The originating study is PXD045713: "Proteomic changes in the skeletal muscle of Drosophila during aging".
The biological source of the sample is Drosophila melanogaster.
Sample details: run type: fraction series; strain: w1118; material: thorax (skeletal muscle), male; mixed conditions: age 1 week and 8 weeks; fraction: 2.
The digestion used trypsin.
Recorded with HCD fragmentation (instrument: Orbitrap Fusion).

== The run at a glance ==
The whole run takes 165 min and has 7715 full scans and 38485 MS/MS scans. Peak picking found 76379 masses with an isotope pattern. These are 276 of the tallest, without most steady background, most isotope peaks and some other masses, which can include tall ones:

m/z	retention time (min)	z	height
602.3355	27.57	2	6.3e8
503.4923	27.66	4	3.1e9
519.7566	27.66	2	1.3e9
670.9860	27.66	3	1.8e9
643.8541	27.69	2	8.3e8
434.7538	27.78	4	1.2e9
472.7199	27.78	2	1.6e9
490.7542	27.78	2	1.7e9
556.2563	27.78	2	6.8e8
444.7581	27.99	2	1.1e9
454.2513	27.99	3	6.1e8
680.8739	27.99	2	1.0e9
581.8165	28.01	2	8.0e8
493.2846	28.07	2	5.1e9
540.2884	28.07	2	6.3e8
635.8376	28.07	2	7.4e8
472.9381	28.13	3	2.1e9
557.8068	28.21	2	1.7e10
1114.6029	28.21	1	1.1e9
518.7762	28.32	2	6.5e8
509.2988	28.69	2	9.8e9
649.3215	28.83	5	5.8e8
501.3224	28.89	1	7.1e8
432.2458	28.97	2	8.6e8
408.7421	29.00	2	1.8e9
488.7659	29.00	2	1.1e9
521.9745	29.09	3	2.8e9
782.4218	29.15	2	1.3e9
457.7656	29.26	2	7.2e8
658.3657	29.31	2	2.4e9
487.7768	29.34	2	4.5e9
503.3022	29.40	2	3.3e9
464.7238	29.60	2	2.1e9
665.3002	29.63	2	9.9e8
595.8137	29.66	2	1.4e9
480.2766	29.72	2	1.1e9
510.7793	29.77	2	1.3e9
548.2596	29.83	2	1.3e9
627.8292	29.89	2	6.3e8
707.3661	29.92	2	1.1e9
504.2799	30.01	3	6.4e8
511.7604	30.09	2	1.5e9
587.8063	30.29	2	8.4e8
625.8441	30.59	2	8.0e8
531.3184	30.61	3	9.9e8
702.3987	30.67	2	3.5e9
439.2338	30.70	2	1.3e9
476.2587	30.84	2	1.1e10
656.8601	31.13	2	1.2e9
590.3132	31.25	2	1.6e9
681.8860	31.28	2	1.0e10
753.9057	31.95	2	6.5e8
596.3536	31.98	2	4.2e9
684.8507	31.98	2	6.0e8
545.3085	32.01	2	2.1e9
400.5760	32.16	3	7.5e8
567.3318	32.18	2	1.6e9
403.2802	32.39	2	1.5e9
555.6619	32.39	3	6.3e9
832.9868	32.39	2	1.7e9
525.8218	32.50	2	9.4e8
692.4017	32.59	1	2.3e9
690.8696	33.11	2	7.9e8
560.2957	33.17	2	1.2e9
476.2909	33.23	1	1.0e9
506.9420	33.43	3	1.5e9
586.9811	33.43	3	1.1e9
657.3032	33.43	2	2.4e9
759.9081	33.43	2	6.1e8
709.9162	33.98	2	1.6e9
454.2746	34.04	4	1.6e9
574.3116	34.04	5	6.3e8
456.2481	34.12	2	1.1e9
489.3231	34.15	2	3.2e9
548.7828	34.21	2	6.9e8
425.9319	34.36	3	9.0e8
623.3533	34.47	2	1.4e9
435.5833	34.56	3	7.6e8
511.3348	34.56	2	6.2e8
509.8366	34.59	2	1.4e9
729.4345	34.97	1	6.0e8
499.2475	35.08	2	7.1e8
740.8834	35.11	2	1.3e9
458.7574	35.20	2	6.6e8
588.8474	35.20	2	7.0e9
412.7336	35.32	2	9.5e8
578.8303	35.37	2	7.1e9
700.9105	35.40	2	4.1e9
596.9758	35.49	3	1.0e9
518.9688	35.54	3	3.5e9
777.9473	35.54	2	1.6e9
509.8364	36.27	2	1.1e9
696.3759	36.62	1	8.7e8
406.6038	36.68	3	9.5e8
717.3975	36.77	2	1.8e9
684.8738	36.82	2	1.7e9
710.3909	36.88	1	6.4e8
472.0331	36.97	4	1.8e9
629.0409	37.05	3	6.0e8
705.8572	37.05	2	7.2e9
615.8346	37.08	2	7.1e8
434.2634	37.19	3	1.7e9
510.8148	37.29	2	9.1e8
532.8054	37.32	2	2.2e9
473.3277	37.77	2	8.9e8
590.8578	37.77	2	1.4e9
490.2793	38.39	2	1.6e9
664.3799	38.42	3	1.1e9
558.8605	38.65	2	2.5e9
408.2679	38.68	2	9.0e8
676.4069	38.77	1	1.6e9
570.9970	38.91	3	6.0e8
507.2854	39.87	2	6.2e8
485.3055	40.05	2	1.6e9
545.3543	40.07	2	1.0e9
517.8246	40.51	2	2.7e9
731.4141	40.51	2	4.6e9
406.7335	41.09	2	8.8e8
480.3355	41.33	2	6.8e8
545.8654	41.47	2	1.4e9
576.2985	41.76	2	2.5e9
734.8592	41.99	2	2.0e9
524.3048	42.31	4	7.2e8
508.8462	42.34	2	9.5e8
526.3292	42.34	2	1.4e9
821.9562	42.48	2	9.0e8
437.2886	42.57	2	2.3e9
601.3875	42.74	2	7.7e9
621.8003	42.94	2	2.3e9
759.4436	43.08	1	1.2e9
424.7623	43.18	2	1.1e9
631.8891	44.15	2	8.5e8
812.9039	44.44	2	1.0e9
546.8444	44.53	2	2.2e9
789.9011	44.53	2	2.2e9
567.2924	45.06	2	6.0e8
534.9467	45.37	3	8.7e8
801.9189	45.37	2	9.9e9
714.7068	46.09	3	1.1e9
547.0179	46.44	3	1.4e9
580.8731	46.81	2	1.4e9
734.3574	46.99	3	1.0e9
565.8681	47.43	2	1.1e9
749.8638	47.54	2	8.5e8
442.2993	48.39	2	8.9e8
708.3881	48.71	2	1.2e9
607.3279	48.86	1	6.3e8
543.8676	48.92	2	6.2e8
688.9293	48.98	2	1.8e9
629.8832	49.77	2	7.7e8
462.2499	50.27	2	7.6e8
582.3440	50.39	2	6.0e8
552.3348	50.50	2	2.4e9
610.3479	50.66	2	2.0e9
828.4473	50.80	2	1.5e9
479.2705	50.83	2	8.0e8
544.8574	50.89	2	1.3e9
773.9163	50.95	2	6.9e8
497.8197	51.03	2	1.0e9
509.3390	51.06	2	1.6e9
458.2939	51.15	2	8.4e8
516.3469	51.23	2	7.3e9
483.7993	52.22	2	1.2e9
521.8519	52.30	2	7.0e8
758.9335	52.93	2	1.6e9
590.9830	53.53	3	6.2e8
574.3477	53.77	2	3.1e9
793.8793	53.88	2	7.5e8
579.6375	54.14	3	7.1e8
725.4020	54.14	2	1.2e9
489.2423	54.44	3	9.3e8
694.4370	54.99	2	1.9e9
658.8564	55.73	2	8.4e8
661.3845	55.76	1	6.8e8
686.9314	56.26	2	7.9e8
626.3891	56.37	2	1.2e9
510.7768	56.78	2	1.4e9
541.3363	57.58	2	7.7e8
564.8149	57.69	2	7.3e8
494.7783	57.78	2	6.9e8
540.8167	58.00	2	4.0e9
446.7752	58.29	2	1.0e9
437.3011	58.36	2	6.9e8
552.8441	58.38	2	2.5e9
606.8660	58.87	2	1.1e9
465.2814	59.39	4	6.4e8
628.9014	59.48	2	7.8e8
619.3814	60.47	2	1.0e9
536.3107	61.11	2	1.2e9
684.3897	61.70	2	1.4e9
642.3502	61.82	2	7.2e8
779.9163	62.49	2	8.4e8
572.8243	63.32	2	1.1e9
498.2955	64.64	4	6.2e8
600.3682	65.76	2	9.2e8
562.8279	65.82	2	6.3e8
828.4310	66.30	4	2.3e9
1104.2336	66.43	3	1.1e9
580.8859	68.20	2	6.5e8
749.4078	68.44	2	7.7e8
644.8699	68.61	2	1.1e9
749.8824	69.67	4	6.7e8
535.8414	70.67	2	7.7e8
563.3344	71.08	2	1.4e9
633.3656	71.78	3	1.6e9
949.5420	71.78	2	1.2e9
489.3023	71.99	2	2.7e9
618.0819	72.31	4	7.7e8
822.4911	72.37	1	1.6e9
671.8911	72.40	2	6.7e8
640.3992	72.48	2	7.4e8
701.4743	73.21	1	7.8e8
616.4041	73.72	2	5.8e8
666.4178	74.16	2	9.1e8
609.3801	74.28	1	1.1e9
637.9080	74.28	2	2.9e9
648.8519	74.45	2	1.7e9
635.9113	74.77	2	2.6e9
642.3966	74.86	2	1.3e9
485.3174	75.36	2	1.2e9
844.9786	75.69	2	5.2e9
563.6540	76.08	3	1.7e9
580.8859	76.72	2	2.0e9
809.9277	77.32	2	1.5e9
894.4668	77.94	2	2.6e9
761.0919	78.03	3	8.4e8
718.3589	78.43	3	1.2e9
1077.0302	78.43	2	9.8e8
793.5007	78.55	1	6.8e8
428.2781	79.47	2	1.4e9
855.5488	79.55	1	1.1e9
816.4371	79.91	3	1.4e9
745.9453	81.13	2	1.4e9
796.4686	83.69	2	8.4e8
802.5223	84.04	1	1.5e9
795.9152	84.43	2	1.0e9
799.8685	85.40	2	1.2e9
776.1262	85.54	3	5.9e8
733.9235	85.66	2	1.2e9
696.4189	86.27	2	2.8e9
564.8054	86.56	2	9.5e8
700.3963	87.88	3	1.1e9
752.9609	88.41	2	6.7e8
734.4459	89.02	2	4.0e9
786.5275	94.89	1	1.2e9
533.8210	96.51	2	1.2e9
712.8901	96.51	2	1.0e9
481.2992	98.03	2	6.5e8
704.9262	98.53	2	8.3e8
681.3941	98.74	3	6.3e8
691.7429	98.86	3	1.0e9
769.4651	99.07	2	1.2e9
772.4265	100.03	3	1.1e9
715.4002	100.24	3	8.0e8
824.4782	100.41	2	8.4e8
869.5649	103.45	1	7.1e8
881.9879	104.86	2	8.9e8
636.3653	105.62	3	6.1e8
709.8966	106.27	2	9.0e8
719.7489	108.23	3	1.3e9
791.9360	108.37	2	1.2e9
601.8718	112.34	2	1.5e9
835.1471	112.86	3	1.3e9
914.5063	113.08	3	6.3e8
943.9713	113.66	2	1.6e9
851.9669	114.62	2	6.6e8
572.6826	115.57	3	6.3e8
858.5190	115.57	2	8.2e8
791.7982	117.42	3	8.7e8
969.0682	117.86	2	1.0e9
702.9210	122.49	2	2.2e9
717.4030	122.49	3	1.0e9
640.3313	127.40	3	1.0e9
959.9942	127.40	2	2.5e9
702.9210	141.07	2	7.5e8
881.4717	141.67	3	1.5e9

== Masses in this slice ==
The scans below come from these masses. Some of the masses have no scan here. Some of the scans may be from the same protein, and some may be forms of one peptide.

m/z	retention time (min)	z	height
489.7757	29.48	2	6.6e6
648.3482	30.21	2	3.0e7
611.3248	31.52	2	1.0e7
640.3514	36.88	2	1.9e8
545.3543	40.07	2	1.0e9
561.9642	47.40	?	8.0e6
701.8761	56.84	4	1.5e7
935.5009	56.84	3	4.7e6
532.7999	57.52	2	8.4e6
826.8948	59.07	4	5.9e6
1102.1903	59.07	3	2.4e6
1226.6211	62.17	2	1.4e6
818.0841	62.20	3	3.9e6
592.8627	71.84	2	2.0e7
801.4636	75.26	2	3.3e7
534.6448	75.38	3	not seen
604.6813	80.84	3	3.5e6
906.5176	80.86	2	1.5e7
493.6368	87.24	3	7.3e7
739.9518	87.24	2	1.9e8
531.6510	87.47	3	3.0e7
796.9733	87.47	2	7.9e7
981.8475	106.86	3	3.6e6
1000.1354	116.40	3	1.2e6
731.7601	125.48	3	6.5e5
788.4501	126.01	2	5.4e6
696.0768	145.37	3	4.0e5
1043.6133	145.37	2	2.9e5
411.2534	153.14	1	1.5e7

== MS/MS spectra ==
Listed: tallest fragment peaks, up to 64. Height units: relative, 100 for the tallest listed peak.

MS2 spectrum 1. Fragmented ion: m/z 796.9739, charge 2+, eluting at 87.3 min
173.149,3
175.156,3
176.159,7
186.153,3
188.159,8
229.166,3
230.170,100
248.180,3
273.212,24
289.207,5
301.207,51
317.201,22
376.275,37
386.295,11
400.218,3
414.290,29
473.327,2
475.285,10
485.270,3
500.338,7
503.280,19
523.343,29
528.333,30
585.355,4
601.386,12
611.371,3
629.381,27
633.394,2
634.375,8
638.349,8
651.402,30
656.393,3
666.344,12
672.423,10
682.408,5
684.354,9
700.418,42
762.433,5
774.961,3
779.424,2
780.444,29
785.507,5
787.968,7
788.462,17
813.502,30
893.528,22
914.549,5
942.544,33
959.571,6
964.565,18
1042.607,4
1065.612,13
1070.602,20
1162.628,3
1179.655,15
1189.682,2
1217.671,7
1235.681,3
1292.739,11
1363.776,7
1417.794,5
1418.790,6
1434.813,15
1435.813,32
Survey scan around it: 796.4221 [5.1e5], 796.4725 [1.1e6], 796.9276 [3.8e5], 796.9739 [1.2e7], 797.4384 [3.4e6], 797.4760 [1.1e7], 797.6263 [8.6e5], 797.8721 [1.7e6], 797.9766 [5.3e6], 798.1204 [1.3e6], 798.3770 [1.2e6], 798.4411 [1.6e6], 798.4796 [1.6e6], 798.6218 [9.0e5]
Top candidate: (tmt)-ALNTALEQFK(tmt)
Match probability: 99%
Not ruled out: none close
Assigned peaks:
- whole tag, 230.170
- b(1), 301.207
- b(5), 700.418
- y(1), 376.275
- b(7), 942.544
- b(3), 528.333
- y(3), 651.402
- b(6), 813.502
- y(4), 780.444
- y(2), 523.343
- b(2), 414.290
- b(4), 629.381
- a(1), 273.212
- y(5), 893.528
- b(8), 1070.602
- y(6), 964.565
- precursor-NH3++, 788.462
- y(8), 1179.655
- y(7), 1065.612
- a(4), 601.386
- a(2), 386.295
- y(9), 1292.739
- a(5), 672.423
- y(3)-NH3, 634.375
- precursor-H2O++, 787.968
- b(9), 1217.671
- a(3), 500.338
- y(4)-H2O, 762.433
- a(6), 785.507
- b(5)-H2O, 682.408
- a(7), 914.549
- a(8), 1042.607
- b(4)-H2O, 611.371
- y(8)-NH3, 1162.628
- int. LNTA, 400.218
- a(9), 1189.682
- y(3)-H2O, 633.394

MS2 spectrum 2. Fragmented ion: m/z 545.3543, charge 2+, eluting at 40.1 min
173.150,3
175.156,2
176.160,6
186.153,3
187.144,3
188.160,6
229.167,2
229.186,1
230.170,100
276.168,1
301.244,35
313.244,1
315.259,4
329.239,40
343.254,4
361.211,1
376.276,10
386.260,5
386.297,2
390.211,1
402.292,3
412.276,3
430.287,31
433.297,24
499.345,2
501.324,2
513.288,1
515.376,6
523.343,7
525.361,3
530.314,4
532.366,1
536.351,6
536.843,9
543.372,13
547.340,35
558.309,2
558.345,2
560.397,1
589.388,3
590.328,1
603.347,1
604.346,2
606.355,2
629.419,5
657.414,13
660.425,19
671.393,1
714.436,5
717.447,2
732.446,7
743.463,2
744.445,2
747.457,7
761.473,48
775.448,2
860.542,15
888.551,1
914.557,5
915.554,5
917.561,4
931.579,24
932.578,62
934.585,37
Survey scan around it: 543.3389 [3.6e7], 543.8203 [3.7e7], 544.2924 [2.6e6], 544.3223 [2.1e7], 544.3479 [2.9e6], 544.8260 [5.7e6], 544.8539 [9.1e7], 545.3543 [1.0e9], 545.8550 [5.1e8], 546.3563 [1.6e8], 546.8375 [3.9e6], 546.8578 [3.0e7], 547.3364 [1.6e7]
Top candidate: (tmt)-ISAGVGK(tmt)
Match probability: 99%
Not ruled out: none close
Assigned peaks:
- whole tag, 230.170
- b(2), 430.287
- y(2), 433.297
- y(5), 660.425
- b(5), 657.414
- y(1), 376.276
- precursor-NH3++, 536.843
- y(6), 747.457
- precursor-H2O++, 536.351
- a(5), 629.419
- b(6), 714.436
- b(1), 343.254
- a(1), 315.259
- a(2), 402.292
- y(4), 589.388
- b(2)-H2O, 412.276
- b(4), 558.345
- b(3), 501.324
- y(3), 532.366

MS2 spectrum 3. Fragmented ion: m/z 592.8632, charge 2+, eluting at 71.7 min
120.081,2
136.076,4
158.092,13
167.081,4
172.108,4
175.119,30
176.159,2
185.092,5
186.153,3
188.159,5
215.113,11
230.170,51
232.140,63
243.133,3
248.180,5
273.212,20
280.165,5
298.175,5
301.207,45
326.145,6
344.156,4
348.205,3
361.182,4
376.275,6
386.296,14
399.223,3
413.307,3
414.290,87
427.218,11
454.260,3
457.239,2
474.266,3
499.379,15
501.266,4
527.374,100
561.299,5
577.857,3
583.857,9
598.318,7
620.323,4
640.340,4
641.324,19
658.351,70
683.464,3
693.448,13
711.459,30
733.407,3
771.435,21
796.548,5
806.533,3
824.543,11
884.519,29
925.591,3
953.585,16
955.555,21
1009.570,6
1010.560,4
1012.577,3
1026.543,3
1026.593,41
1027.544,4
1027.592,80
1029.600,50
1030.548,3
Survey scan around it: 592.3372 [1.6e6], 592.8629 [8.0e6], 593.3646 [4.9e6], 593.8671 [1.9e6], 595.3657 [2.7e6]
Top candidate: (tmt)-ALIPSLEGR
Match probability: 99%
Not ruled out: none close
Assigned peaks:
- b(3), 527.374
- b(2), 414.290
- y(6), 658.351
- y(2), 232.140
- whole tag, 230.170
- b(1), 301.207
- y(1), 175.119
- b(5), 711.459
- y(8), 884.519
- y(7), 771.435
- a(1), 273.212
- y(6)-NH3, 641.324
- b(7), 953.585
- a(3), 499.379
- a(2), 386.296
- y(1)-NH3, 158.092
- b(5)-H2O, 693.448
- y(2)-NH3, 215.113
- b(6), 824.543
- int. PSLE, 427.218
- precursor-H2O++, 583.857
- a(6), 796.548
- int. IPS-H2O, 280.165
- int. IPS, 298.175
- y(5), 561.299
- int. PS, 185.092
- y(3)-NH3, 344.156
- y(6)-H2O, 640.340
- int. PS-H2O, 167.081
- y(3), 361.182
- b(6)-H2O, 806.533
- a(5), 683.464
- y(4), 474.266
- int. LE, 243.133
- a(7), 925.591
- y(4)-NH3, 457.239

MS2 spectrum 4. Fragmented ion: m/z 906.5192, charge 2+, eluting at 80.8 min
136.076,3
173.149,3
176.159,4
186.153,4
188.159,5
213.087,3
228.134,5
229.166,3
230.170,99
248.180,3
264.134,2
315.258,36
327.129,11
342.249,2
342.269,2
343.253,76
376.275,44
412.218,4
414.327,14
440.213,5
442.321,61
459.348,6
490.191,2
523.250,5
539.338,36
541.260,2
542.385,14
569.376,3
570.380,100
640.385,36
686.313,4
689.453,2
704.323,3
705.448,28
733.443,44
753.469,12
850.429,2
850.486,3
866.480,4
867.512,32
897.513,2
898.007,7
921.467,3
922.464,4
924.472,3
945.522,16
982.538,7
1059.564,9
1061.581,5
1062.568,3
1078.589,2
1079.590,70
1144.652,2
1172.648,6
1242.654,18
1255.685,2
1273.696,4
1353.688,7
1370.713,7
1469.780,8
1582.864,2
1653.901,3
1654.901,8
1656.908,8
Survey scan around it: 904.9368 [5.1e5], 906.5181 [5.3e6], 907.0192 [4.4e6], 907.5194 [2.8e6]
Top candidate: (tmt)-LVQYPDNLTYK(tmt)
Match probability: 99%
Not ruled out: none close
Assigned peaks:
- b(3), 570.380
- whole tag, 230.170
- b(1), 343.253
- y(7), 1079.590
- b(2), 442.321
- b(4), 733.443
- y(1), 376.275
- y(2), 539.338
- a(1), 315.258
- y(3), 640.385
- y(5), 867.512
- a(4), 705.448
- y(8), 1242.654
- b(6), 945.522
- a(3), 542.385
- a(2), 414.327
- y(4), 753.469
- int. PDN, 327.129
- b(7), 1059.564
- y(10), 1469.780
- y(9)-NH3, 1353.688
- y(9), 1370.713
- y(6), 982.538
- precursor-NH3++, 898.007
- b(8), 1172.648
- y(7)-H2O, 1061.581
- int. PDNL, 440.213
- int. VQ, 228.134
- b(9), 1273.696
- y(7)-NH3, 1062.568
- int. PD, 213.087
- y(5)-NH3, 850.486
- immonium Y, 136.076
- int. PDNLTY, 704.323
- a(8), 1144.652
- int. PDNLT, 541.260
- b(9)-H2O, 1255.685
- precursor-H2O++, 897.513
- int. YPDN, 490.191

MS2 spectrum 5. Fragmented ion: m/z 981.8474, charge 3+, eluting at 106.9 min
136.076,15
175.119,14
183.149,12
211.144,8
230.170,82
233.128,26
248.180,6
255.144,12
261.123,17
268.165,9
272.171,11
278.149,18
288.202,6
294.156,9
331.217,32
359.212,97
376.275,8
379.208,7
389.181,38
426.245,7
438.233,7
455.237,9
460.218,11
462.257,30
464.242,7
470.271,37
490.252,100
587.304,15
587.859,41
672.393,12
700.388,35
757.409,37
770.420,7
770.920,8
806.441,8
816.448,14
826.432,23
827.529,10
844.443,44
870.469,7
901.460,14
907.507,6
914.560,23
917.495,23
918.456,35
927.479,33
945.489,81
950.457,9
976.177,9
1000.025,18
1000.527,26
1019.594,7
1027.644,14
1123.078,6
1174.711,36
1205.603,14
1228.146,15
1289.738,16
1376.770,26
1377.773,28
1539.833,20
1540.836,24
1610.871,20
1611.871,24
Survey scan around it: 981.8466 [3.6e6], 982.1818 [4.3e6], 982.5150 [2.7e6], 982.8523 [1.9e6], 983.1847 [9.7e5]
Top candidate: (tmt)-EMPLGSTPYQAYSDFLSK(tmt)PTPR
Match probability: 99%
Not ruled out: none close
Assigned peaks:
- b(2), 490.252
- b(1), 359.212
- whole tag, 230.170
- b(7), 945.489
- b(6), 844.443
- y(8)++, 587.859
- int. PYQ, 389.181
- y(4), 470.271
- b(5), 757.409
- y(8), 1174.711
- b(4), 700.388
- b(7)-H2O, 927.479
- a(1), 331.217
- a(2), 462.257
- y(10) M+1, 1377.773
- int. PY-CO, 233.128
- y(10), 1376.770
- y(15)++ M+1, 1000.527
- y(11) M+1, 1540.836
- y(12) M+1, 1611.871
- y(6), 914.560
- a(7), 917.495
- b(6)-H2O, 826.432
- y(12), 1610.871
- y(11), 1539.833
- y(15)++, 1000.025
- int. PY, 261.123
- y(9), 1289.738
- immonium Y, 136.076
- b(3), 587.304
- y(7), 1027.644
- a(6), 816.448
- b(9), 1205.603
- y(1), 175.119
- y(2)-NH3, 255.144
- int. PL-CO, 183.149
- a(4), 672.393
- int. PYQA, 460.218
- y(2), 272.171
- y(5), 827.529
- int. PLG, 268.165
- precursor-NH3+++, 976.177
- y(11)++ M+1, 770.920
- int. PL, 211.144
- y(11)++, 770.420

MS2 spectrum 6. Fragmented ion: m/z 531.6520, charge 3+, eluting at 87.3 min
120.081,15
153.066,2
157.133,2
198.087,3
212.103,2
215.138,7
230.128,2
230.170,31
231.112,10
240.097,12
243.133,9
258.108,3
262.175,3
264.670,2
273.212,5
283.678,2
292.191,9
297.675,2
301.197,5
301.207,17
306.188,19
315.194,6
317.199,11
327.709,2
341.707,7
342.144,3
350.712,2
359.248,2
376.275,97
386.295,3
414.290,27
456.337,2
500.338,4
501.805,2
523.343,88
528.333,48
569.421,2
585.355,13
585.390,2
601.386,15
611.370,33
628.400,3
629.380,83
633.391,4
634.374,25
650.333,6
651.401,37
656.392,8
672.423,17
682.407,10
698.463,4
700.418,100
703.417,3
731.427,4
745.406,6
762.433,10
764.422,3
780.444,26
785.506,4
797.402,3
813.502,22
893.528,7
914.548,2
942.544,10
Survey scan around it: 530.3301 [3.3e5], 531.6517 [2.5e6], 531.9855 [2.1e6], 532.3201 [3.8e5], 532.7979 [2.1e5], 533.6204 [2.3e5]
The same neutral mass as scan 1, in a different charge state and at about the same time. The peaks in common include scan 1's b(5), b(6), b(7), y(1), y(2), y(3), y(4) and y(5).
Top candidate: (tmt)-ALNTALEQFK(tmt)
Match probability: 99%
Not ruled out: none close
Assigned peaks:
- b(5), 700.418
- y(1), 376.275
- y(2), 523.343
- b(4), 629.380
- b(3), 528.333
- y(3), 651.401
- b(4)-H2O, 611.370
- whole tag, 230.170
- b(2), 414.290
- y(4), 780.444
- y(3)-NH3, 634.374
- b(6), 813.502
- b(1), 301.207
- a(5), 672.423
- immonium F, 120.081
- a(4), 601.386
- int. EQ-H2O, 240.097
- b(5)-H2O, 682.407
- y(4)-H2O, 762.433
- b(7), 942.544
- int. LE, 243.133
- y(5), 893.528
- int. LE-CO, 215.138
- a(1), 273.212
- y(3)-H2O, 633.391
- a(6), 785.506
- a(3), 500.338
- a(2), 386.295
- int. EQ, 258.108
- y(2)++, 262.175
- a(7), 914.548
- y(1)-NH3, 359.248

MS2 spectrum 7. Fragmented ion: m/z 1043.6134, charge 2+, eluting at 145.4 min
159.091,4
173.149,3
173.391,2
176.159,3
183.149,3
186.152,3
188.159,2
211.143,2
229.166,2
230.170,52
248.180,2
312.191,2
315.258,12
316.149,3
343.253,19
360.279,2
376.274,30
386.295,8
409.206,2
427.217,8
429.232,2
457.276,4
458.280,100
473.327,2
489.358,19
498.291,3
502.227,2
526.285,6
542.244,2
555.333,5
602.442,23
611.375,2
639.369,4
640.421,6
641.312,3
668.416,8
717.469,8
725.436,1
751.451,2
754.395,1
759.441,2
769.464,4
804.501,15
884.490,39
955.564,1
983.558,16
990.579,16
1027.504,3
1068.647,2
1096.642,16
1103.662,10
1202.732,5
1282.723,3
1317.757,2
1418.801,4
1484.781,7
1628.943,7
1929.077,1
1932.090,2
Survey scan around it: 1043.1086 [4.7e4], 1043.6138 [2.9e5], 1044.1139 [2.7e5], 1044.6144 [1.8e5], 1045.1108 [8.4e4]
Top candidate: (tmt)-LDPLTDVLWSDILK(tmt)
Match probability: 99%
Not ruled out: none close
Assigned peaks:
- b(2), 458.280
- whole tag, 230.170
- b(6), 884.490
- y(1), 376.274
- y(3), 602.442
- b(1), 343.253
- y(2), 489.358
- y(6), 990.579
- b(8), 1096.642
- b(7), 983.558
- y(5), 804.501
- a(1), 315.258
- y(7), 1103.662
- b(4), 668.416
- int. DPLT, 427.217
- y(4), 717.469
- b(11), 1484.781
- y(12), 1628.943
- int. PLTDV, 526.285
- a(4), 640.421
- y(8), 1202.732
- b(3), 555.333
- immonium W, 159.091
- int. PLTDVL, 639.369
- b(5), 769.464
- y(10), 1418.801
- b(9), 1282.723
- int. TDV, 316.149
- int. PL-CO, 183.149
- int. PL, 211.143
- y(9), 1317.757
- b(5)-H2O, 751.451
- int. LWSD, 502.227
- int. LTDV, 429.232
- a(8), 1068.647
- int. PLT, 312.191
- a(7), 955.564

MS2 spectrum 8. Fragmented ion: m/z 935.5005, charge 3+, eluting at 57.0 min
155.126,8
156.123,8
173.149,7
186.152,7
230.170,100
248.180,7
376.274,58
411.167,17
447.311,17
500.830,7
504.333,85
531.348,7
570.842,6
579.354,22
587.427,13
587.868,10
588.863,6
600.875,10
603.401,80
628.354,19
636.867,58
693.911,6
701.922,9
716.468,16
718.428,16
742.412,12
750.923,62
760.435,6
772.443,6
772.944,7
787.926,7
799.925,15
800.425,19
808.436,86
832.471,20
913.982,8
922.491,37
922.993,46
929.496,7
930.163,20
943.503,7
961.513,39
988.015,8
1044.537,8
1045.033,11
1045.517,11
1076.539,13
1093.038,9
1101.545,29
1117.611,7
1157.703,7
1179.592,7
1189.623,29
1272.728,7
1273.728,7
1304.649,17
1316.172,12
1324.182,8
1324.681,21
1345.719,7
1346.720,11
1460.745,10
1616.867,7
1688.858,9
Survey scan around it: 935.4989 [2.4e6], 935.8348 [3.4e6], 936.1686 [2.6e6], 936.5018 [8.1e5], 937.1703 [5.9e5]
Top candidate: (tmt)-K(tmt)EGLRDDLDDIDENDVGAK(tmt)
Match probability: 99%
Not ruled out: none close
Assigned peaks:
- whole tag, 230.170
- b(10)++, 808.436
- y(3), 504.333
- y(4), 603.401
- b(9)++, 750.923
- b(7)++, 636.867
- y(1), 376.274
- b(12)++ M+1, 922.993
- y(7), 961.513
- b(12)++, 922.491
- b(15)++, 1101.545
- y(9), 1189.623
- b(6)++, 579.354
- y(6), 832.471
- b(7)-NH3++, 628.354
- b(10)-NH3++ M+1, 800.425
- y(10), 1304.649
- y(2), 447.311
- y(5), 718.428
- b(2), 716.468
- b(10)-NH3++, 799.925
- b(1), 587.427
- y(8), 1076.539
- b(9)-NH3++, 742.412
- b(15)-NH3++, 1093.038
- b(12)-NH3++, 913.982
- b(17)++, 1179.592
- precursor-H2O+++, 929.496
- b(7) M+1, 1273.728
- b(7), 1272.728
- y(7)-H2O, 943.503
- b(6), 1157.703
- b(6)-NH3++, 570.842

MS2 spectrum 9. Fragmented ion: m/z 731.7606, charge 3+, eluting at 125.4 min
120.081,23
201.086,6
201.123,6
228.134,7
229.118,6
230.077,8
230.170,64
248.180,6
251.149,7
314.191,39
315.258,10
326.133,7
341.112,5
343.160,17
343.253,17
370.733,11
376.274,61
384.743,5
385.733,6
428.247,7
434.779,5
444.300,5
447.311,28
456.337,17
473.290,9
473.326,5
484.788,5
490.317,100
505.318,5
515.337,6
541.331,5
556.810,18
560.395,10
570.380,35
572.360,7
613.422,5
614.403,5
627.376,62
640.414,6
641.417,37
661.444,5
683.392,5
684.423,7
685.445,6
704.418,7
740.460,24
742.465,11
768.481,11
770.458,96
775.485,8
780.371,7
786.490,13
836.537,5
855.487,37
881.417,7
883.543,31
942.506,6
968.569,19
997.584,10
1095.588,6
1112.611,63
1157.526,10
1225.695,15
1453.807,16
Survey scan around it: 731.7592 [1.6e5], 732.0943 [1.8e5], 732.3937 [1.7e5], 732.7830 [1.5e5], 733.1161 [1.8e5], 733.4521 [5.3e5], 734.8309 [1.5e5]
Top candidate: (tmt)-LLNAELNDLLDLHNK(tmt)
Match probability: 99%
Not ruled out: none close
Assigned peaks:
- y(2), 490.317
- b(5), 770.458
- whole tag, 230.170
- b(8), 1112.611
- y(3), 627.376
- y(1), 376.274
- y(3)++, 314.191
- b(4), 641.417
- y(5), 855.487
- b(3), 570.380
- b(6), 883.543
- y(4), 740.460
- y(6), 968.569
- int. LND, 343.160
- b(2), 456.337
- b(1), 343.253
- b(11), 1453.807
- b(9), 1225.695
- y(4)++, 370.733
- a(5), 742.465
- a(1), 315.258
- b(7), 997.584
- y(2)-NH3, 473.290
- int. ND, 230.077
- y(5)++, 428.247
- int. LH, 251.149
- int. LN, 228.134
- int. AE, 201.086
- int. DL-CO, 201.123
- b(8)-NH3, 1095.588
- int. DL, 229.118
- a(4), 613.422
- y(7)++, 541.331
- y(6)++, 484.788

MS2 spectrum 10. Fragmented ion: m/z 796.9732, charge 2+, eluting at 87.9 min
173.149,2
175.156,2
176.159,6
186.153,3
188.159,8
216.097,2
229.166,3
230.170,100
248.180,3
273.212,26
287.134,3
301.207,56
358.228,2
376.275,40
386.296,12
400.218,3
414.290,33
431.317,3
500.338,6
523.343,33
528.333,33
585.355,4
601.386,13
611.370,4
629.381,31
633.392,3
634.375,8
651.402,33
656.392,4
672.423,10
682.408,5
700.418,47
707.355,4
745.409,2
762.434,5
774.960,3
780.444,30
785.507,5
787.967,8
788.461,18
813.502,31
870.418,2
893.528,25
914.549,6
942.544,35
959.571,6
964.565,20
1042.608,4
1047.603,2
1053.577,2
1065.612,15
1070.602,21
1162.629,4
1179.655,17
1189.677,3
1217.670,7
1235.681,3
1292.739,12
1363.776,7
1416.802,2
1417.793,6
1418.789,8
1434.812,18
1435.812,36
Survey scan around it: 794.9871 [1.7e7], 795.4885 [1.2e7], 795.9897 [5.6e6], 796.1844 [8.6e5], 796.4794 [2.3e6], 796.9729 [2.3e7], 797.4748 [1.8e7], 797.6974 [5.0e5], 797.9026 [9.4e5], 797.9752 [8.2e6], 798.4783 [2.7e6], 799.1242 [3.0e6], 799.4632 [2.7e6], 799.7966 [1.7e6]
Same precursor as scan 1. Recurring here: scan 1's y(2), y(3), y(4), y(5), y(6), y(7), y(8) and y(9).
Top candidate: (tmt)-ALNTALEQFK(tmt)
Match probability: 99%
Not ruled out: none close
Assigned peaks:
- whole tag, 230.170
- b(1), 301.207
- b(5), 700.418
- y(1), 376.275
- b(7), 942.544
- y(3), 651.402
- b(3), 528.333
- y(2), 523.343
- b(2), 414.290
- b(4), 629.381
- b(6), 813.502
- y(4), 780.444
- a(1), 273.212
- y(5), 893.528
- b(8), 1070.602
- y(6), 964.565
- precursor-NH3++, 788.461
- y(8), 1179.655
- y(7), 1065.612
- a(4), 601.386
- a(2), 386.296
- y(9), 1292.739
- a(5), 672.423
- y(3)-NH3, 634.375
- precursor-H2O++, 787.967
- b(9), 1217.670
- a(3), 500.338
- a(7), 914.549
- a(6), 785.507
- b(5)-H2O, 682.408
- y(4)-H2O, 762.434
- b(4)-H2O, 611.370
- y(8)-NH3, 1162.629
- a(8), 1042.608
- y(3)-H2O, 633.392
- int. LNTA, 400.218
- int. NTA, 287.134
- a(9), 1189.677
- int. NT, 216.097
- b(8)-NH3, 1053.577
- y(7)-H2O, 1047.603

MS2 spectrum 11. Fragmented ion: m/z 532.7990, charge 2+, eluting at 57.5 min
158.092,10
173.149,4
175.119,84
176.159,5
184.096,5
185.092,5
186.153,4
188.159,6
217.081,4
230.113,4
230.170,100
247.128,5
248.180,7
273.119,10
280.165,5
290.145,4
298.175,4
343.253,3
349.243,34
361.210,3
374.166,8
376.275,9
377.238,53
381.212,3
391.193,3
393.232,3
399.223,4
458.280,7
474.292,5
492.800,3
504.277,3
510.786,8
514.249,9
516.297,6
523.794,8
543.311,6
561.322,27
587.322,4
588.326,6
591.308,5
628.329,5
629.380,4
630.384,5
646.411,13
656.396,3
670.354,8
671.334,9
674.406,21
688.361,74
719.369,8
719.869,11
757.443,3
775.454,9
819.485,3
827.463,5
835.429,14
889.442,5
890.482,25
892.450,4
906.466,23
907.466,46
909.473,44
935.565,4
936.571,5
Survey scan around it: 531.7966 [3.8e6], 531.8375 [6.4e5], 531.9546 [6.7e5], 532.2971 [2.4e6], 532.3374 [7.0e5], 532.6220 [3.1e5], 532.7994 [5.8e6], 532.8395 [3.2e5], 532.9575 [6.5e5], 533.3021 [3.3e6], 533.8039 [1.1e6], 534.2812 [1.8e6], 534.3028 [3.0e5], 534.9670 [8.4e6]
Top candidate: (tmt)-FPSLTDR
Match probability: 99%
Not ruled out: none close
Assigned peaks:
- whole tag, 230.170
- y(1), 175.119
- y(6), 688.361
- b(1), 377.238
- a(1), 349.243
- b(3), 561.322
- b(6), 890.482
- b(4), 674.406
- a(4), 646.411
- y(1)-NH3, 158.092
- y(2)-NH3, 273.119
- y(6)-NH3, 671.334
- int. PSLTD, 514.249
- b(5), 775.454
- precursor-H2O++, 523.794
- y(6)-H2O, 670.354
- y(3)-NH3, 374.166
- b(3)-H2O, 543.311
- b(2), 474.292
- y(5), 591.308
- int. PSL-H2O, 280.165
- int. PS, 185.092
- int. TD, 217.081
- int. PSLT, 399.223
- y(2), 290.145
- int. PSL, 298.175
- y(4), 504.277
- y(3), 391.193
- b(5)-H2O, 757.443
- b(4)-H2O, 656.396

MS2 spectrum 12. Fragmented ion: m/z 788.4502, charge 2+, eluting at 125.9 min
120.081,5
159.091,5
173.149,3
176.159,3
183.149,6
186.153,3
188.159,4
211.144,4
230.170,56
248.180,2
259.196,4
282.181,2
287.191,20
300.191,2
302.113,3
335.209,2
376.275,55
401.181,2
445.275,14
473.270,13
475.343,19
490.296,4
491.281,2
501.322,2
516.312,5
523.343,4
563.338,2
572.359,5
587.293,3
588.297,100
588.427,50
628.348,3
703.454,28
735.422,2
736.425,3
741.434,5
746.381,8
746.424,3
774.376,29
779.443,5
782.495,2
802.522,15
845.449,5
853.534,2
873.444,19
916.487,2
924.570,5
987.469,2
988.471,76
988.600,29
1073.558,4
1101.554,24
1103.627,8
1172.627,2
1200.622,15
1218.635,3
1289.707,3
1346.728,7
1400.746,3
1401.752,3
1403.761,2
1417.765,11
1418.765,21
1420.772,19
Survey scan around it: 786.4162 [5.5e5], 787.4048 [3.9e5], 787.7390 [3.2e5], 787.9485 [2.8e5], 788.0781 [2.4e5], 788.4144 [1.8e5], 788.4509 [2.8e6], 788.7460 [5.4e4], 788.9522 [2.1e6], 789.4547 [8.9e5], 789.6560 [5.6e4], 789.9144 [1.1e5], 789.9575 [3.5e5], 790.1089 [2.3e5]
Top candidate: (tmt)-GWDWVDLVK(tmt)
Match probability: 99%
Not ruled out: none close
Assigned peaks:
- b(3), 588.297
- b(6), 988.471
- whole tag, 230.170
- y(1), 376.275
- y(3), 588.427
- y(6), 988.600
- b(4), 774.376
- y(4), 703.454
- b(7), 1101.554
- b(1), 287.191
- y(2), 475.343
- b(5), 873.444
- y(5), 802.522
- b(8), 1200.622
- a(2), 445.275
- b(2), 473.270
- y(7), 1103.627
- a(4), 746.381
- immonium W, 159.091
- a(5), 845.449
- precursor-H2O++, 779.443
- a(1), 259.196
- a(7), 1073.558
- int. WD, 302.113
- y(8), 1289.707
- int. DWV, 401.181
- a(8), 1172.627

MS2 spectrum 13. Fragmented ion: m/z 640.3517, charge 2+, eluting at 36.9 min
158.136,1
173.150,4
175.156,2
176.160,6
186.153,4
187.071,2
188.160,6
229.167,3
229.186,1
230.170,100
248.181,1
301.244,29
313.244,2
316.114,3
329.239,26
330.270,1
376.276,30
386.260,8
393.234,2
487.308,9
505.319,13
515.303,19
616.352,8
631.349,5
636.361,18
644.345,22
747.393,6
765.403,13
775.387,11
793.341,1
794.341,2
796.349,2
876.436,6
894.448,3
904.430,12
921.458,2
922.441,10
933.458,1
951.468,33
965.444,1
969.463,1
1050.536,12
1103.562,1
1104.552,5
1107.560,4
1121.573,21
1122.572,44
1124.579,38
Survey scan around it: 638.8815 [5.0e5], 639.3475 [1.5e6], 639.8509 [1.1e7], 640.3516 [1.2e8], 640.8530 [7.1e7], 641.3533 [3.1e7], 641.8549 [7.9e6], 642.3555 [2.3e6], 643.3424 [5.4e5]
Top candidate: (tmt)-VGEEMEK(tmt)
Match probability: 99%
Not ruled out: none close
Assigned peaks:
- whole tag, 230.170
- y(6), 951.468
- y(1), 376.276
- a(1), 301.244
- b(1), 329.239
- b(4), 644.345
- b(3), 515.303
- y(3), 636.361
- y(2), 505.319
- y(4), 765.403
- b(6), 904.430
- b(5), 775.387
- a(3), 487.308
- b(2), 386.260
- a(4), 616.352
- y(4)-H2O, 747.393
- y(5)-H2O, 876.436
- precursor-H2O++, 631.349
- y(5), 894.448
- int. GEE, 316.114
- int. GE, 187.071
- y(6)-H2O, 933.458

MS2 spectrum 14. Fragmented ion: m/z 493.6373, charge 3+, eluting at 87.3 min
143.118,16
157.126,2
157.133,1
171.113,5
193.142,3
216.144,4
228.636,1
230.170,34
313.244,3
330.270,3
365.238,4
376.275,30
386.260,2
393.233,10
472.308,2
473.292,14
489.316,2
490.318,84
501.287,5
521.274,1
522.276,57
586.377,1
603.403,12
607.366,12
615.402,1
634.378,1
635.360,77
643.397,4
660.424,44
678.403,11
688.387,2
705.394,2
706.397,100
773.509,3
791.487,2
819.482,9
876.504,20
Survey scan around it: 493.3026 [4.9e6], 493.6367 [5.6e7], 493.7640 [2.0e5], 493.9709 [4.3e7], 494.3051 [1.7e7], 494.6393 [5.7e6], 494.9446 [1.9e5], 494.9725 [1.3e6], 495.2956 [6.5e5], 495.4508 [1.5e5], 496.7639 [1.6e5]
Top candidate: (tmt)-YELAIGLNK(tmt)
Match probability: 99%
Not ruled out: none close
Assigned peaks:
- b(4), 706.397
- y(2), 490.318
- b(3), 635.360
- b(2), 522.276
- y(4), 660.424
- whole tag, 230.170
- y(1), 376.275
- b(6), 876.504
- int. IG-CO, 143.118
- y(2)-NH3, 473.292
- y(3), 603.403
- a(3), 607.366
- a(4), 678.403
- b(1), 393.233
- b(5), 819.482
- int. IG, 171.113
- y(4)-NH3, 643.397
- a(1), 365.238
- y(5), 773.509
- a(5), 791.487
- b(4)-H2O, 688.387
- y(2)-H2O, 472.308
- y(3)-NH3, 586.377

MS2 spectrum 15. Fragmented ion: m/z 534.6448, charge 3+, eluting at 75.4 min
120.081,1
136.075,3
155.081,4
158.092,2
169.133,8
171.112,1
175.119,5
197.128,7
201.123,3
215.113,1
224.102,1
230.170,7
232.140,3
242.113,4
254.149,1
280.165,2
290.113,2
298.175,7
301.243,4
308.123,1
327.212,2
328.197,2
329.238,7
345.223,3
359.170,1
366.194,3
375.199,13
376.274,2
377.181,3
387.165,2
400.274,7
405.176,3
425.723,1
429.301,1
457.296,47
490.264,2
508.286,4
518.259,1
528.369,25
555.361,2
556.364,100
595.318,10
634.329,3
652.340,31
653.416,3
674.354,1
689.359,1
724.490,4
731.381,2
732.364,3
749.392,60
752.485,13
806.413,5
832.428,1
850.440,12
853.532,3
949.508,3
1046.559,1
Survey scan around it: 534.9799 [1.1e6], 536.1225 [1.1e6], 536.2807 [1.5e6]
Top candidate: (tmt)-VAGVPVTPGSYLGR
Match probability: 99%
Not ruled out: none close
Assigned peaks:
- b(4), 556.364
- y(7), 749.392
- b(3), 457.296
- y(6), 652.340
- a(4), 528.369
- b(6), 752.485
- y(7)++, 375.199
- y(8), 850.440
- y(5), 595.318
- int. VP-CO, 169.133
- int. VP, 197.128
- int. PVT, 298.175
- whole tag, 230.170
- b(2), 400.274
- b(1), 329.238
- y(1), 175.119
- a(6), 724.490
- y(4), 508.286
- int. PGS, 242.113
- int. PG, 155.081
- a(1), 301.243
- int. PGSY, 405.176
- b(5), 653.416
- y(3), 345.223
- y(7)-NH3, 732.364
- y(9), 949.508
- int. VT, 201.123
- y(6)-H2O, 634.329
- y(2), 232.140
- b(7), 853.532
- y(7)-H2O++, 366.194
- immonium Y, 136.075
- y(3)-H2O, 327.212
- y(3)-NH3, 328.197
- y(7)-H2O, 731.381
- int. GSY-H2O, 290.113
- int. PVT-H2O, 280.165
- y(1)-NH3, 158.092
- int. PGSYL, 518.259
- int. GVP, 254.149
- int. GSY, 308.123
- y(2)-NH3, 215.113
- int. PGS-H2O, 224.102
- a(3), 429.301
- int. LG, 171.112
- y(8)++, 425.723
- y(10), 1046.559
- y(8)-H2O, 832.428

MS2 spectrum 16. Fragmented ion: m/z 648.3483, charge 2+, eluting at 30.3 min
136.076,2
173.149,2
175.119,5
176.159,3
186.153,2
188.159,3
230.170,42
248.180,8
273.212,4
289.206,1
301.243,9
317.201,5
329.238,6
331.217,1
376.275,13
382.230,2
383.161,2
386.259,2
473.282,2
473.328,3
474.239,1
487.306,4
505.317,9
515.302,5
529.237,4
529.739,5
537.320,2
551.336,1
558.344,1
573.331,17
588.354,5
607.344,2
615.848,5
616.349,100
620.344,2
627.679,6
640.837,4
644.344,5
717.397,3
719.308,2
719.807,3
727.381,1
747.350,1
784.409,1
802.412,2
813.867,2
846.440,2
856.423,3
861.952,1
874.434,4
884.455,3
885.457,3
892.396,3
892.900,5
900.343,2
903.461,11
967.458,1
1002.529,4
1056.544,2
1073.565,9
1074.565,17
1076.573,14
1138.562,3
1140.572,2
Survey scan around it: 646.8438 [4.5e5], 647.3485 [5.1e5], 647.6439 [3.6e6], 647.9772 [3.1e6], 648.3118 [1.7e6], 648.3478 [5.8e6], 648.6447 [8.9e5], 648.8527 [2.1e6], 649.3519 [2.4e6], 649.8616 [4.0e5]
Relative to scan 13, this peptide measures about 15.99 Da heavier. Shared peaks include that scan's b(1), b(2), b(3), b(4), y(1) and y(2). Shifted by that mass: scan 13's y(6) to 967.458.
Top candidate: (tmt)-VGEEM(ox)EK(tmt)
Match probability: 90%
Not ruled out: none close
Assigned peaks:
- a(4), 616.349
- whole tag, 230.170
- y(1), 376.275
- y(6)-CH4SO, 903.461
- y(2), 505.317
- a(1), 301.243
- b(1), 329.238
- b(3), 515.302
- b(4), 644.344
- y(3)-CH4SO, 588.354
- a(3), 487.306
- y(4)-CH4SO, 717.397
- b(6)-CH4SO, 856.423
- b(2), 386.259
- y(5)-CH4SO, 846.440
- y(6), 967.458
- b(5)-CH4SO, 727.381

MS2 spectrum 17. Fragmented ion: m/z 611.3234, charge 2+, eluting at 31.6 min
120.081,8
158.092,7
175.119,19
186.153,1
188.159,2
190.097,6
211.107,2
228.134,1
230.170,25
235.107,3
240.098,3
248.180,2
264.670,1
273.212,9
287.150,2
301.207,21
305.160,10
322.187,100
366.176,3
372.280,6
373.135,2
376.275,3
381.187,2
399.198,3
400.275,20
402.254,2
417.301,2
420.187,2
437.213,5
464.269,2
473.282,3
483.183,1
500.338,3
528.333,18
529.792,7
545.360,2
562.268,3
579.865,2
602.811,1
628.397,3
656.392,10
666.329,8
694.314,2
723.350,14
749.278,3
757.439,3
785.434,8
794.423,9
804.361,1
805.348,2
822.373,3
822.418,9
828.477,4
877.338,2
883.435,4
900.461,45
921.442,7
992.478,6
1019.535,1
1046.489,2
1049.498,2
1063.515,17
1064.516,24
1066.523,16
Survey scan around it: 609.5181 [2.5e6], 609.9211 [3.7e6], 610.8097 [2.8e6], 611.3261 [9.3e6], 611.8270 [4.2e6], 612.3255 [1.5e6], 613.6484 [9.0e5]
Top candidate: (tmt)-AVQQEDFR
Match probability: 99%
Not ruled out: none close
Assigned peaks:
- y(2), 322.187
- b(6), 900.461
- whole tag, 230.170
- b(1), 301.207
- b(2), 400.275
- y(1), 175.119
- b(3), 528.333
- y(2)-NH3, 305.160
- b(4), 656.392
- a(1), 273.212
- immonium F, 120.081
- b(5), 785.434
- y(1)-NH3, 158.092
- y(7), 921.442
- a(2), 372.280
- y(3), 437.213
- b(6)-NH3, 883.435
- y(6), 822.373
- a(5), 757.439
- a(3), 500.338
- a(4), 628.397
- y(5), 694.314
- y(3)-NH3, 420.187
- y(6)-NH3, 805.348
- int. QED, 373.135
- y(6)-H2O, 804.361
- int. VQ, 228.134
- precursor-NH3++, 602.811

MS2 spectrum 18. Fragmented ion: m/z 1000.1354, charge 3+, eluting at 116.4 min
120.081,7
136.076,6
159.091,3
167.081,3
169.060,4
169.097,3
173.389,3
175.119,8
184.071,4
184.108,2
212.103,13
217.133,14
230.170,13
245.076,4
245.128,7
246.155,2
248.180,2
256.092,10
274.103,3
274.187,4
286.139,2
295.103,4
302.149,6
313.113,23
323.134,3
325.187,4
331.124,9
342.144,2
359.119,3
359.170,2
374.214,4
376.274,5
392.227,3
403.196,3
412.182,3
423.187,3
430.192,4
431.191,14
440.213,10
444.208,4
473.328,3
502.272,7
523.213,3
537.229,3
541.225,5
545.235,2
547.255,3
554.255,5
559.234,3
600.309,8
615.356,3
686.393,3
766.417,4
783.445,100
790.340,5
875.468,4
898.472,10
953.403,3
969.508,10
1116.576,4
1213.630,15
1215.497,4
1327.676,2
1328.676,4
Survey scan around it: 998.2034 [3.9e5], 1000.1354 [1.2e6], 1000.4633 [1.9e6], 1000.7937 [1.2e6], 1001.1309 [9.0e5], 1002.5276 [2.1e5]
Top candidate: (ac)-SGSGLDENPFGEPNLDNPFADPAIQQAR
Match probability: 99%
Not ruled out: none close
Assigned peaks:
- y(7), 783.445
- b(4)-H2O, 313.113
- y(11), 1213.630
- int. PFGE, 431.191
- int. PF-CO, 217.133
- int. NP, 212.103
- y(8), 898.472
- b(3)-H2O, 256.092
- int. PNLD, 440.213
- y(9), 969.508
- b(4), 331.124
- y(1), 175.119
- int. PF, 245.128
- y(4), 502.272
- immonium F, 120.081
- int. PFG, 302.149
- b(6)-H2O, 541.225
- int. PNLDN, 554.255
- int. DE, 245.076
- y(7)-NH3, 766.417
- b(5), 444.208
- int. PNL, 325.187
- y(3), 374.214
- b(2)-H2O, 169.060
- y(10), 1116.576
- y(12) M+1, 1328.676
- y(5), 615.356
- b(6), 559.234
- int. DEN, 359.119
- int. PA, 169.097
- y(6), 686.393
- b(3), 274.103
- y(7)++, 392.227
- int. GLD, 286.139
- y(2), 246.155
- y(12), 1327.676
- int. NP-CO, 184.108
- int. NPF, 359.170

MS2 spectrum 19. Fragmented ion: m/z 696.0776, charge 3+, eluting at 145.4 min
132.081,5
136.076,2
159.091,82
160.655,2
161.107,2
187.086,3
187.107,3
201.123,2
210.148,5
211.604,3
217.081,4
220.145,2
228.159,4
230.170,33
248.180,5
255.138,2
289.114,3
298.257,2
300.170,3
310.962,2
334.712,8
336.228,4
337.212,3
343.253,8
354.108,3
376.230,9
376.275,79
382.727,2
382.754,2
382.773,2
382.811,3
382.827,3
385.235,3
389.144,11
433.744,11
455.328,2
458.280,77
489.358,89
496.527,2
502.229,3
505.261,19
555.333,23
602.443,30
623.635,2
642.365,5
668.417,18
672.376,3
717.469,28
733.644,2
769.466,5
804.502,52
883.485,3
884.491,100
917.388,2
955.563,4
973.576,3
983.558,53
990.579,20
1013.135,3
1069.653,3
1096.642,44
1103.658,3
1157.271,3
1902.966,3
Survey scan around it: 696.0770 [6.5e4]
The same neutral mass as scan 7, in a different charge state and at about the same time. The peaks in common include that scan's b(8), y(1), y(2), y(3), y(4), y(5), y(6) and y(7).
Top candidate: (tmt)-LDPLTDVLWSDILK(tmt)
Match probability: 99%
Not ruled out: none close
Assigned peaks:
- b(6), 884.491
- y(2), 489.358
- immonium W, 159.091
- y(1), 376.275
- b(2), 458.280
- b(7), 983.558
- y(5), 804.502
- b(8), 1096.642
- whole tag, 230.170
- y(3), 602.443
- y(4), 717.469
- b(3), 555.333
- y(6), 990.579
- b(4), 668.417
- int. WSD, 389.144
- b(1), 343.253
- b(5), 769.466
- int. TD, 217.081
- a(7), 955.563
- int. LW, 300.170
- y(7), 1103.658
- int. LWSD, 502.229

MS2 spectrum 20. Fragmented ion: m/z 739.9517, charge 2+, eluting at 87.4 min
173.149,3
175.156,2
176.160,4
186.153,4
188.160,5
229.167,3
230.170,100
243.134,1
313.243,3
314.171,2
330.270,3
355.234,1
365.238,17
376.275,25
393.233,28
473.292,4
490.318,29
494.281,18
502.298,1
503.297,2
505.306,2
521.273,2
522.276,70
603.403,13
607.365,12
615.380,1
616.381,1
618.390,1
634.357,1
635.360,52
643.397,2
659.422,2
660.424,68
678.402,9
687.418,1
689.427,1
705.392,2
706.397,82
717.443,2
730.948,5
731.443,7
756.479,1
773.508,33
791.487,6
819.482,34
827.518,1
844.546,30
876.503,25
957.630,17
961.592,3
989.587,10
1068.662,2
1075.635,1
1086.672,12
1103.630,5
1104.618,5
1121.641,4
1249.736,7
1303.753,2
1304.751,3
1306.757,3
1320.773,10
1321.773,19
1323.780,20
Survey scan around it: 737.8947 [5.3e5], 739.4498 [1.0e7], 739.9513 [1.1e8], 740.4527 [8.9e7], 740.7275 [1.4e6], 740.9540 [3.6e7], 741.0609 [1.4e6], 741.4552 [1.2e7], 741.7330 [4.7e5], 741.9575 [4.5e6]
The same neutral mass as scan 14, in a different charge state and at about the same time. Recurring here: scan 14's b(4), b(5), b(6), y(1), y(2), y(3), y(4) and y(5).
Top candidate: (tmt)-YELAIGLNK(tmt)
Match probability: 99%
Not ruled out: none close
Assigned peaks:
- whole tag, 230.170
- b(4), 706.397
- b(2), 522.276
- y(4), 660.424
- b(3), 635.360
- b(5), 819.482
- y(5), 773.508
- y(6), 844.546
- y(2), 490.318
- b(1), 393.233
- b(6), 876.503
- y(1), 376.275
- a(2), 494.281
- a(1), 365.238
- y(7), 957.630
- y(3), 603.403
- a(3), 607.365
- y(8), 1086.672
- b(7), 989.587
- a(4), 678.402
- precursor-NH3++, 731.443
- a(5), 791.487
- b(8), 1103.630
- precursor-H2O++, 730.948
- y(2)-NH3, 473.292
- a(7), 961.592
- y(8)-H2O, 1068.662
- y(4)-NH3, 643.397
- int. ELA, 314.171
- int. LAIG, 355.234
- y(6)-NH3, 827.518
- a(8), 1075.635
- y(5)-NH3, 756.479
- int. EL, 243.134

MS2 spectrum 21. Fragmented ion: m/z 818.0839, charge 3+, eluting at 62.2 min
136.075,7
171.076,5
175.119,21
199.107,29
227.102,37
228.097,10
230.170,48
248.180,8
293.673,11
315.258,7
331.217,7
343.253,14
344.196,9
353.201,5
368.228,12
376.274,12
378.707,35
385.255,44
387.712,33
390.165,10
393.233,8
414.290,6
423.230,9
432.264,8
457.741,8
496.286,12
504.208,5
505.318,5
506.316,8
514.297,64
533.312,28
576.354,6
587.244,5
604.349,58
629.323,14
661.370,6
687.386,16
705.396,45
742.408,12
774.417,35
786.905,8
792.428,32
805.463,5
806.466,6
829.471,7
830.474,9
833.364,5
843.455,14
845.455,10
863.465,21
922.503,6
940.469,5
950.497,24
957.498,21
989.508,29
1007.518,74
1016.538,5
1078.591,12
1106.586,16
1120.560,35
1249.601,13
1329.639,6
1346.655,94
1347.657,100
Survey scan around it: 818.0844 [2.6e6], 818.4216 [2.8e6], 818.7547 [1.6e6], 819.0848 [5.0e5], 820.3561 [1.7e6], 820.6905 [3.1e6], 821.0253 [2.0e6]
Top candidate: (tmt)-TTTATSASGVPEYNTLDEPIR
Match probability: 99%
Not ruled out: none close
Assigned peaks:
- y(11) M+1, 1347.657
- y(11), 1346.655
- b(9), 1007.518
- y(4), 514.297
- b(4), 604.349
- whole tag, 230.170
- b(5), 705.396
- y(3), 385.255
- int. PE, 227.102
- y(9), 1120.560
- b(6)-H2O, 774.417
- b(6), 792.428
- b(9)-H2O, 989.508
- int. PE-CO, 199.107
- b(3), 533.312
- b(8), 950.497
- b(7), 863.465
- y(8), 957.498
- y(1), 175.119
- b(5)-H2O, 687.386
- b(10), 1106.586
- y(5), 629.323
- y(7), 843.455
- y(10), 1249.601
- a(10), 1078.591
- y(4)-H2O, 496.286
- y(6), 742.408
- y(3)-NH3, 368.228
- b(7)-H2O, 845.455
- int. PEY, 390.165
- b(2), 432.264
- b(1), 331.217
- immonium Y, 136.075
- a(4), 576.354
- a(8), 922.503
- y(11)-NH3, 1329.639
- y(8)-NH3, 940.469
- int. PEYN, 504.208
- a(3), 505.318

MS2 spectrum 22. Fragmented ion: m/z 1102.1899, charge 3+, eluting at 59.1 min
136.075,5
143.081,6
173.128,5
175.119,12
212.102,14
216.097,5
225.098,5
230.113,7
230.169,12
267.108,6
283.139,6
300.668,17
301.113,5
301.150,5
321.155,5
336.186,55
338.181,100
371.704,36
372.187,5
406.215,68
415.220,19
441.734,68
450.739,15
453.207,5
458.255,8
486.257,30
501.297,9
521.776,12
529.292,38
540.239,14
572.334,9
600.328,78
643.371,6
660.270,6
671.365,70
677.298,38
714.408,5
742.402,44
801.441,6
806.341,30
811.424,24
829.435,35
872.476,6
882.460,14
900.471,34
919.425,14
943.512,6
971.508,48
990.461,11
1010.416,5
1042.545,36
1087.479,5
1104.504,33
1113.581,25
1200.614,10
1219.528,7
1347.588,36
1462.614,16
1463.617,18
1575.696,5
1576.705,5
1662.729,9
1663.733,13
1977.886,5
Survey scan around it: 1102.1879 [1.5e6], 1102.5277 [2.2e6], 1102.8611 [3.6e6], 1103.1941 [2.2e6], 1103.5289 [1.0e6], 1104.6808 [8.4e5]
Top candidate: (tmt)-GGGGAAAASAAAASQGGSLSIDGADNAIEHSDYR
Match probability: 99%
Not ruled out: none close
Assigned peaks:
- y(2), 338.181
- b(6), 600.328
- b(7), 671.365
- b(11), 971.508
- b(8), 742.402
- y(5), 677.298
- b(5), 529.292
- b(12), 1042.545
- y(12), 1347.588
- b(9), 829.435
- b(10), 900.471
- y(9), 1104.504
- y(6), 806.341
- b(13), 1113.581
- b(9)-H2O, 811.424
- y(13) M+1, 1463.617
- y(13), 1462.614
- int. AAS-H2O, 212.102
- y(4), 540.239
- y(7), 919.425
- b(10)-H2O, 882.460
- y(15) M+1, 1663.733
- whole tag, 230.169
- y(1), 175.119
- y(8), 990.461
- b(14), 1200.614
- a(5), 501.297
- y(15), 1662.729
- a(6), 572.334
- b(4), 458.255
- y(10), 1219.528
- int. AAS, 230.113
- a(11), 943.512
- a(7), 643.371
- int. AA, 143.081
- int. EH, 267.108
- y(5)-NH3, 660.270
- a(10), 872.476
- a(9), 801.441
- int. AAAS, 301.150
- y(3), 453.207
- int. SQ, 216.097
- y(14) M+1, 1576.705
- int. HS, 225.098
- int. ADN, 301.113
- y(9)-NH3, 1087.479
- y(14), 1575.696
- immonium Y, 136.075
- y(2)-NH3, 321.155
- a(8), 714.408

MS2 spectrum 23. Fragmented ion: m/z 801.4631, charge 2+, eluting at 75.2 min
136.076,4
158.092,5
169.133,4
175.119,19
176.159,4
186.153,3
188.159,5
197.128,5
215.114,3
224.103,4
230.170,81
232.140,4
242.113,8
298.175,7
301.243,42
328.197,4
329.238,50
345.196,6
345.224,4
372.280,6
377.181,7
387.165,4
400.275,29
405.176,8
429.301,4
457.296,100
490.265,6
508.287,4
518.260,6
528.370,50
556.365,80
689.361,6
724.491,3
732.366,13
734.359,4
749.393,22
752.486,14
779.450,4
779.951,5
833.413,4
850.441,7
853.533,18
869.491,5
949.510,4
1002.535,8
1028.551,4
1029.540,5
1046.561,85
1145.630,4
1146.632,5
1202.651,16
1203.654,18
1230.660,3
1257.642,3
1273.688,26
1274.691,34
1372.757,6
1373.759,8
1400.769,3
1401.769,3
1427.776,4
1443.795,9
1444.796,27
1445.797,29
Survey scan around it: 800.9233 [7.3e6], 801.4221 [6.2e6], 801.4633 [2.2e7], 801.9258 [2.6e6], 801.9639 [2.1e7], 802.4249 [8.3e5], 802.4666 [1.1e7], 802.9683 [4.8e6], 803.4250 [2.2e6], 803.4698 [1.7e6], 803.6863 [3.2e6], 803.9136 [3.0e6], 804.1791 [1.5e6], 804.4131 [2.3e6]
Same neutral mass as scan 15, at another charge and at about the same time. Recurring here: that scan's y(1), y(2), y(3), y(4), y(7), y(8), y(9) and y(10).
Top candidate: (tmt)-VAGVPVTPGSYLGR
Match probability: 99%
Not ruled out: none close
Assigned peaks:
- b(3), 457.296
- y(10), 1046.561
- whole tag, 230.170
- b(4), 556.365
- a(4), 528.370
- b(1), 329.238
- a(1), 301.243
- y(13) M+1, 1274.691
- b(2), 400.275
- y(13), 1273.688
- y(7), 749.393
- y(1), 175.119
- y(12) M+1, 1203.654
- b(7), 853.533
- y(12), 1202.651
- b(6), 752.486
- y(7)-NH3, 732.366
- int. PGS, 242.113
- int. PGSY, 405.176
- y(8), 850.441
- int. PVT, 298.175
- int. PGSYL, 518.260
- a(2), 372.280
- y(10)-NH3, 1029.540
- y(11) M+1, 1146.632
- y(1)-NH3, 158.092
- int. VP, 197.128
- immonium Y, 136.076
- y(8)-NH3, 833.413
- y(2), 232.140
- int. PGS-H2O, 224.103
- int. VP-CO, 169.133
- y(11), 1145.630
- y(4), 508.287
- y(3)-NH3, 328.197
- y(3), 345.224
- y(10)-H2O, 1028.551
- a(3), 429.301
- y(9), 949.510
- y(2)-NH3, 215.114
- a(6), 724.491

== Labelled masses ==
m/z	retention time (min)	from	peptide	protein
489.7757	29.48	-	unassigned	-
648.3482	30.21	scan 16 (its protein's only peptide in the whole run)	(tmt)-VGEEM(ox)EK(tmt)	Cyp6a23 (rests on one peptide)
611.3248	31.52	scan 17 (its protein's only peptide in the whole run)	(tmt)-AVQQEDFR	ltl (rests on one peptide)
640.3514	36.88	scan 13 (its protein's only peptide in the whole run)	(tmt)-VGEEMEK(tmt)	Cyp6a23 (rests on one peptide)
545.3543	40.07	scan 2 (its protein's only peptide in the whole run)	(tmt)-ISAGVGK(tmt)	Ebp (rests on one peptide)
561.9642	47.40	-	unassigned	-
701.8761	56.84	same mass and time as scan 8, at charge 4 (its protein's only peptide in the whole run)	(tmt)-K(tmt)EGLRDDLDDIDENDVGAK(tmt)	Cyp4g1 (rests on one peptide)
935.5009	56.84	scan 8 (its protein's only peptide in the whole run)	(tmt)-K(tmt)EGLRDDLDDIDENDVGAK(tmt)	Cyp4g1 (rests on one peptide)
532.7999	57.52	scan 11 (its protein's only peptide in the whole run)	(tmt)-FPSLTDR	DCTN4-p62 (rests on one peptide)
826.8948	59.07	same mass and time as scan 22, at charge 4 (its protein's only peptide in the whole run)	(tmt)-GGGGAAAASAAAASQGGSLSIDGADNAIEHSDYR	exd (rests on one peptide)
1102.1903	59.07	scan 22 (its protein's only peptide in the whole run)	(tmt)-GGGGAAAASAAAASQGGSLSIDGADNAIEHSDYR	exd (rests on one peptide)
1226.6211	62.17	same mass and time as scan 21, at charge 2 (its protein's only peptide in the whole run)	(tmt)-TTTATSASGVPEYNTLDEPIR	Protein YIPF (A0APR8) (rests on one peptide)
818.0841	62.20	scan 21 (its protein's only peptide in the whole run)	(tmt)-TTTATSASGVPEYNTLDEPIR	Protein YIPF (A0APR8) (rests on one peptide)
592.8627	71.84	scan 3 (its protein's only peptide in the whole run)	(tmt)-ALIPSLEGR	Polr2D (rests on one peptide)
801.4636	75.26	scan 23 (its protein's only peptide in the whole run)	(tmt)-VAGVPVTPGSYLGR	LD44814p (Q8MQQ5) (rests on one peptide)
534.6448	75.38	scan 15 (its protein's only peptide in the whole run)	(tmt)-VAGVPVTPGSYLGR	LD44814p (Q8MQQ5) (rests on one peptide)
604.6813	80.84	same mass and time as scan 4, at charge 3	(tmt)-LVQYPDNLTYK(tmt)	mdy
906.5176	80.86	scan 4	(tmt)-LVQYPDNLTYK(tmt)	mdy
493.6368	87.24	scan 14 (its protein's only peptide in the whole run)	(tmt)-YELAIGLNK(tmt)	RpL36 (rests on one peptide)
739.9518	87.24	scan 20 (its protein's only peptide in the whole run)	(tmt)-YELAIGLNK(tmt)	RpL36 (rests on one peptide)
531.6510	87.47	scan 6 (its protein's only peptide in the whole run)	(tmt)-ALNTALEQFK(tmt)	D-2-hydroxyglutarate dehydrogenase, mitochondrial (A0A0F6QCQ6) (rests on one peptide)
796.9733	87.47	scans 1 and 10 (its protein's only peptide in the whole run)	(tmt)-ALNTALEQFK(tmt)	D-2-hydroxyglutarate dehydrogenase, mitochondrial (A0A0F6QCQ6) (rests on one peptide)
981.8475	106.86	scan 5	(tmt)-EMPLGSTPYQAYSDFLSK(tmt)PTPR	RpS2
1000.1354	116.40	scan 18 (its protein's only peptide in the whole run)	(ac)-SGSGLDENPFGEPNLDNPFADPAIQQAR	Scamp (rests on one peptide)
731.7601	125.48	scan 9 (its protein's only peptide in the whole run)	(tmt)-LLNAELNDLLDLHNK(tmt)	yuri (rests on one peptide)
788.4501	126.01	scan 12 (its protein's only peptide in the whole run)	(tmt)-GWDWVDLVK(tmt)	GM16226p (Q9VJ60) (rests on one peptide)
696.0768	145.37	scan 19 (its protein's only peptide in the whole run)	(tmt)-LDPLTDVLWSDILK(tmt)	Acyl-CoA synthetase short-chain family member 3, mitochondrial (Q9VC92) (rests on one peptide)
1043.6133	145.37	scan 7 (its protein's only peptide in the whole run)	(tmt)-LDPLTDVLWSDILK(tmt)	Acyl-CoA synthetase short-chain family member 3, mitochondrial (Q9VC92) (rests on one peptide)
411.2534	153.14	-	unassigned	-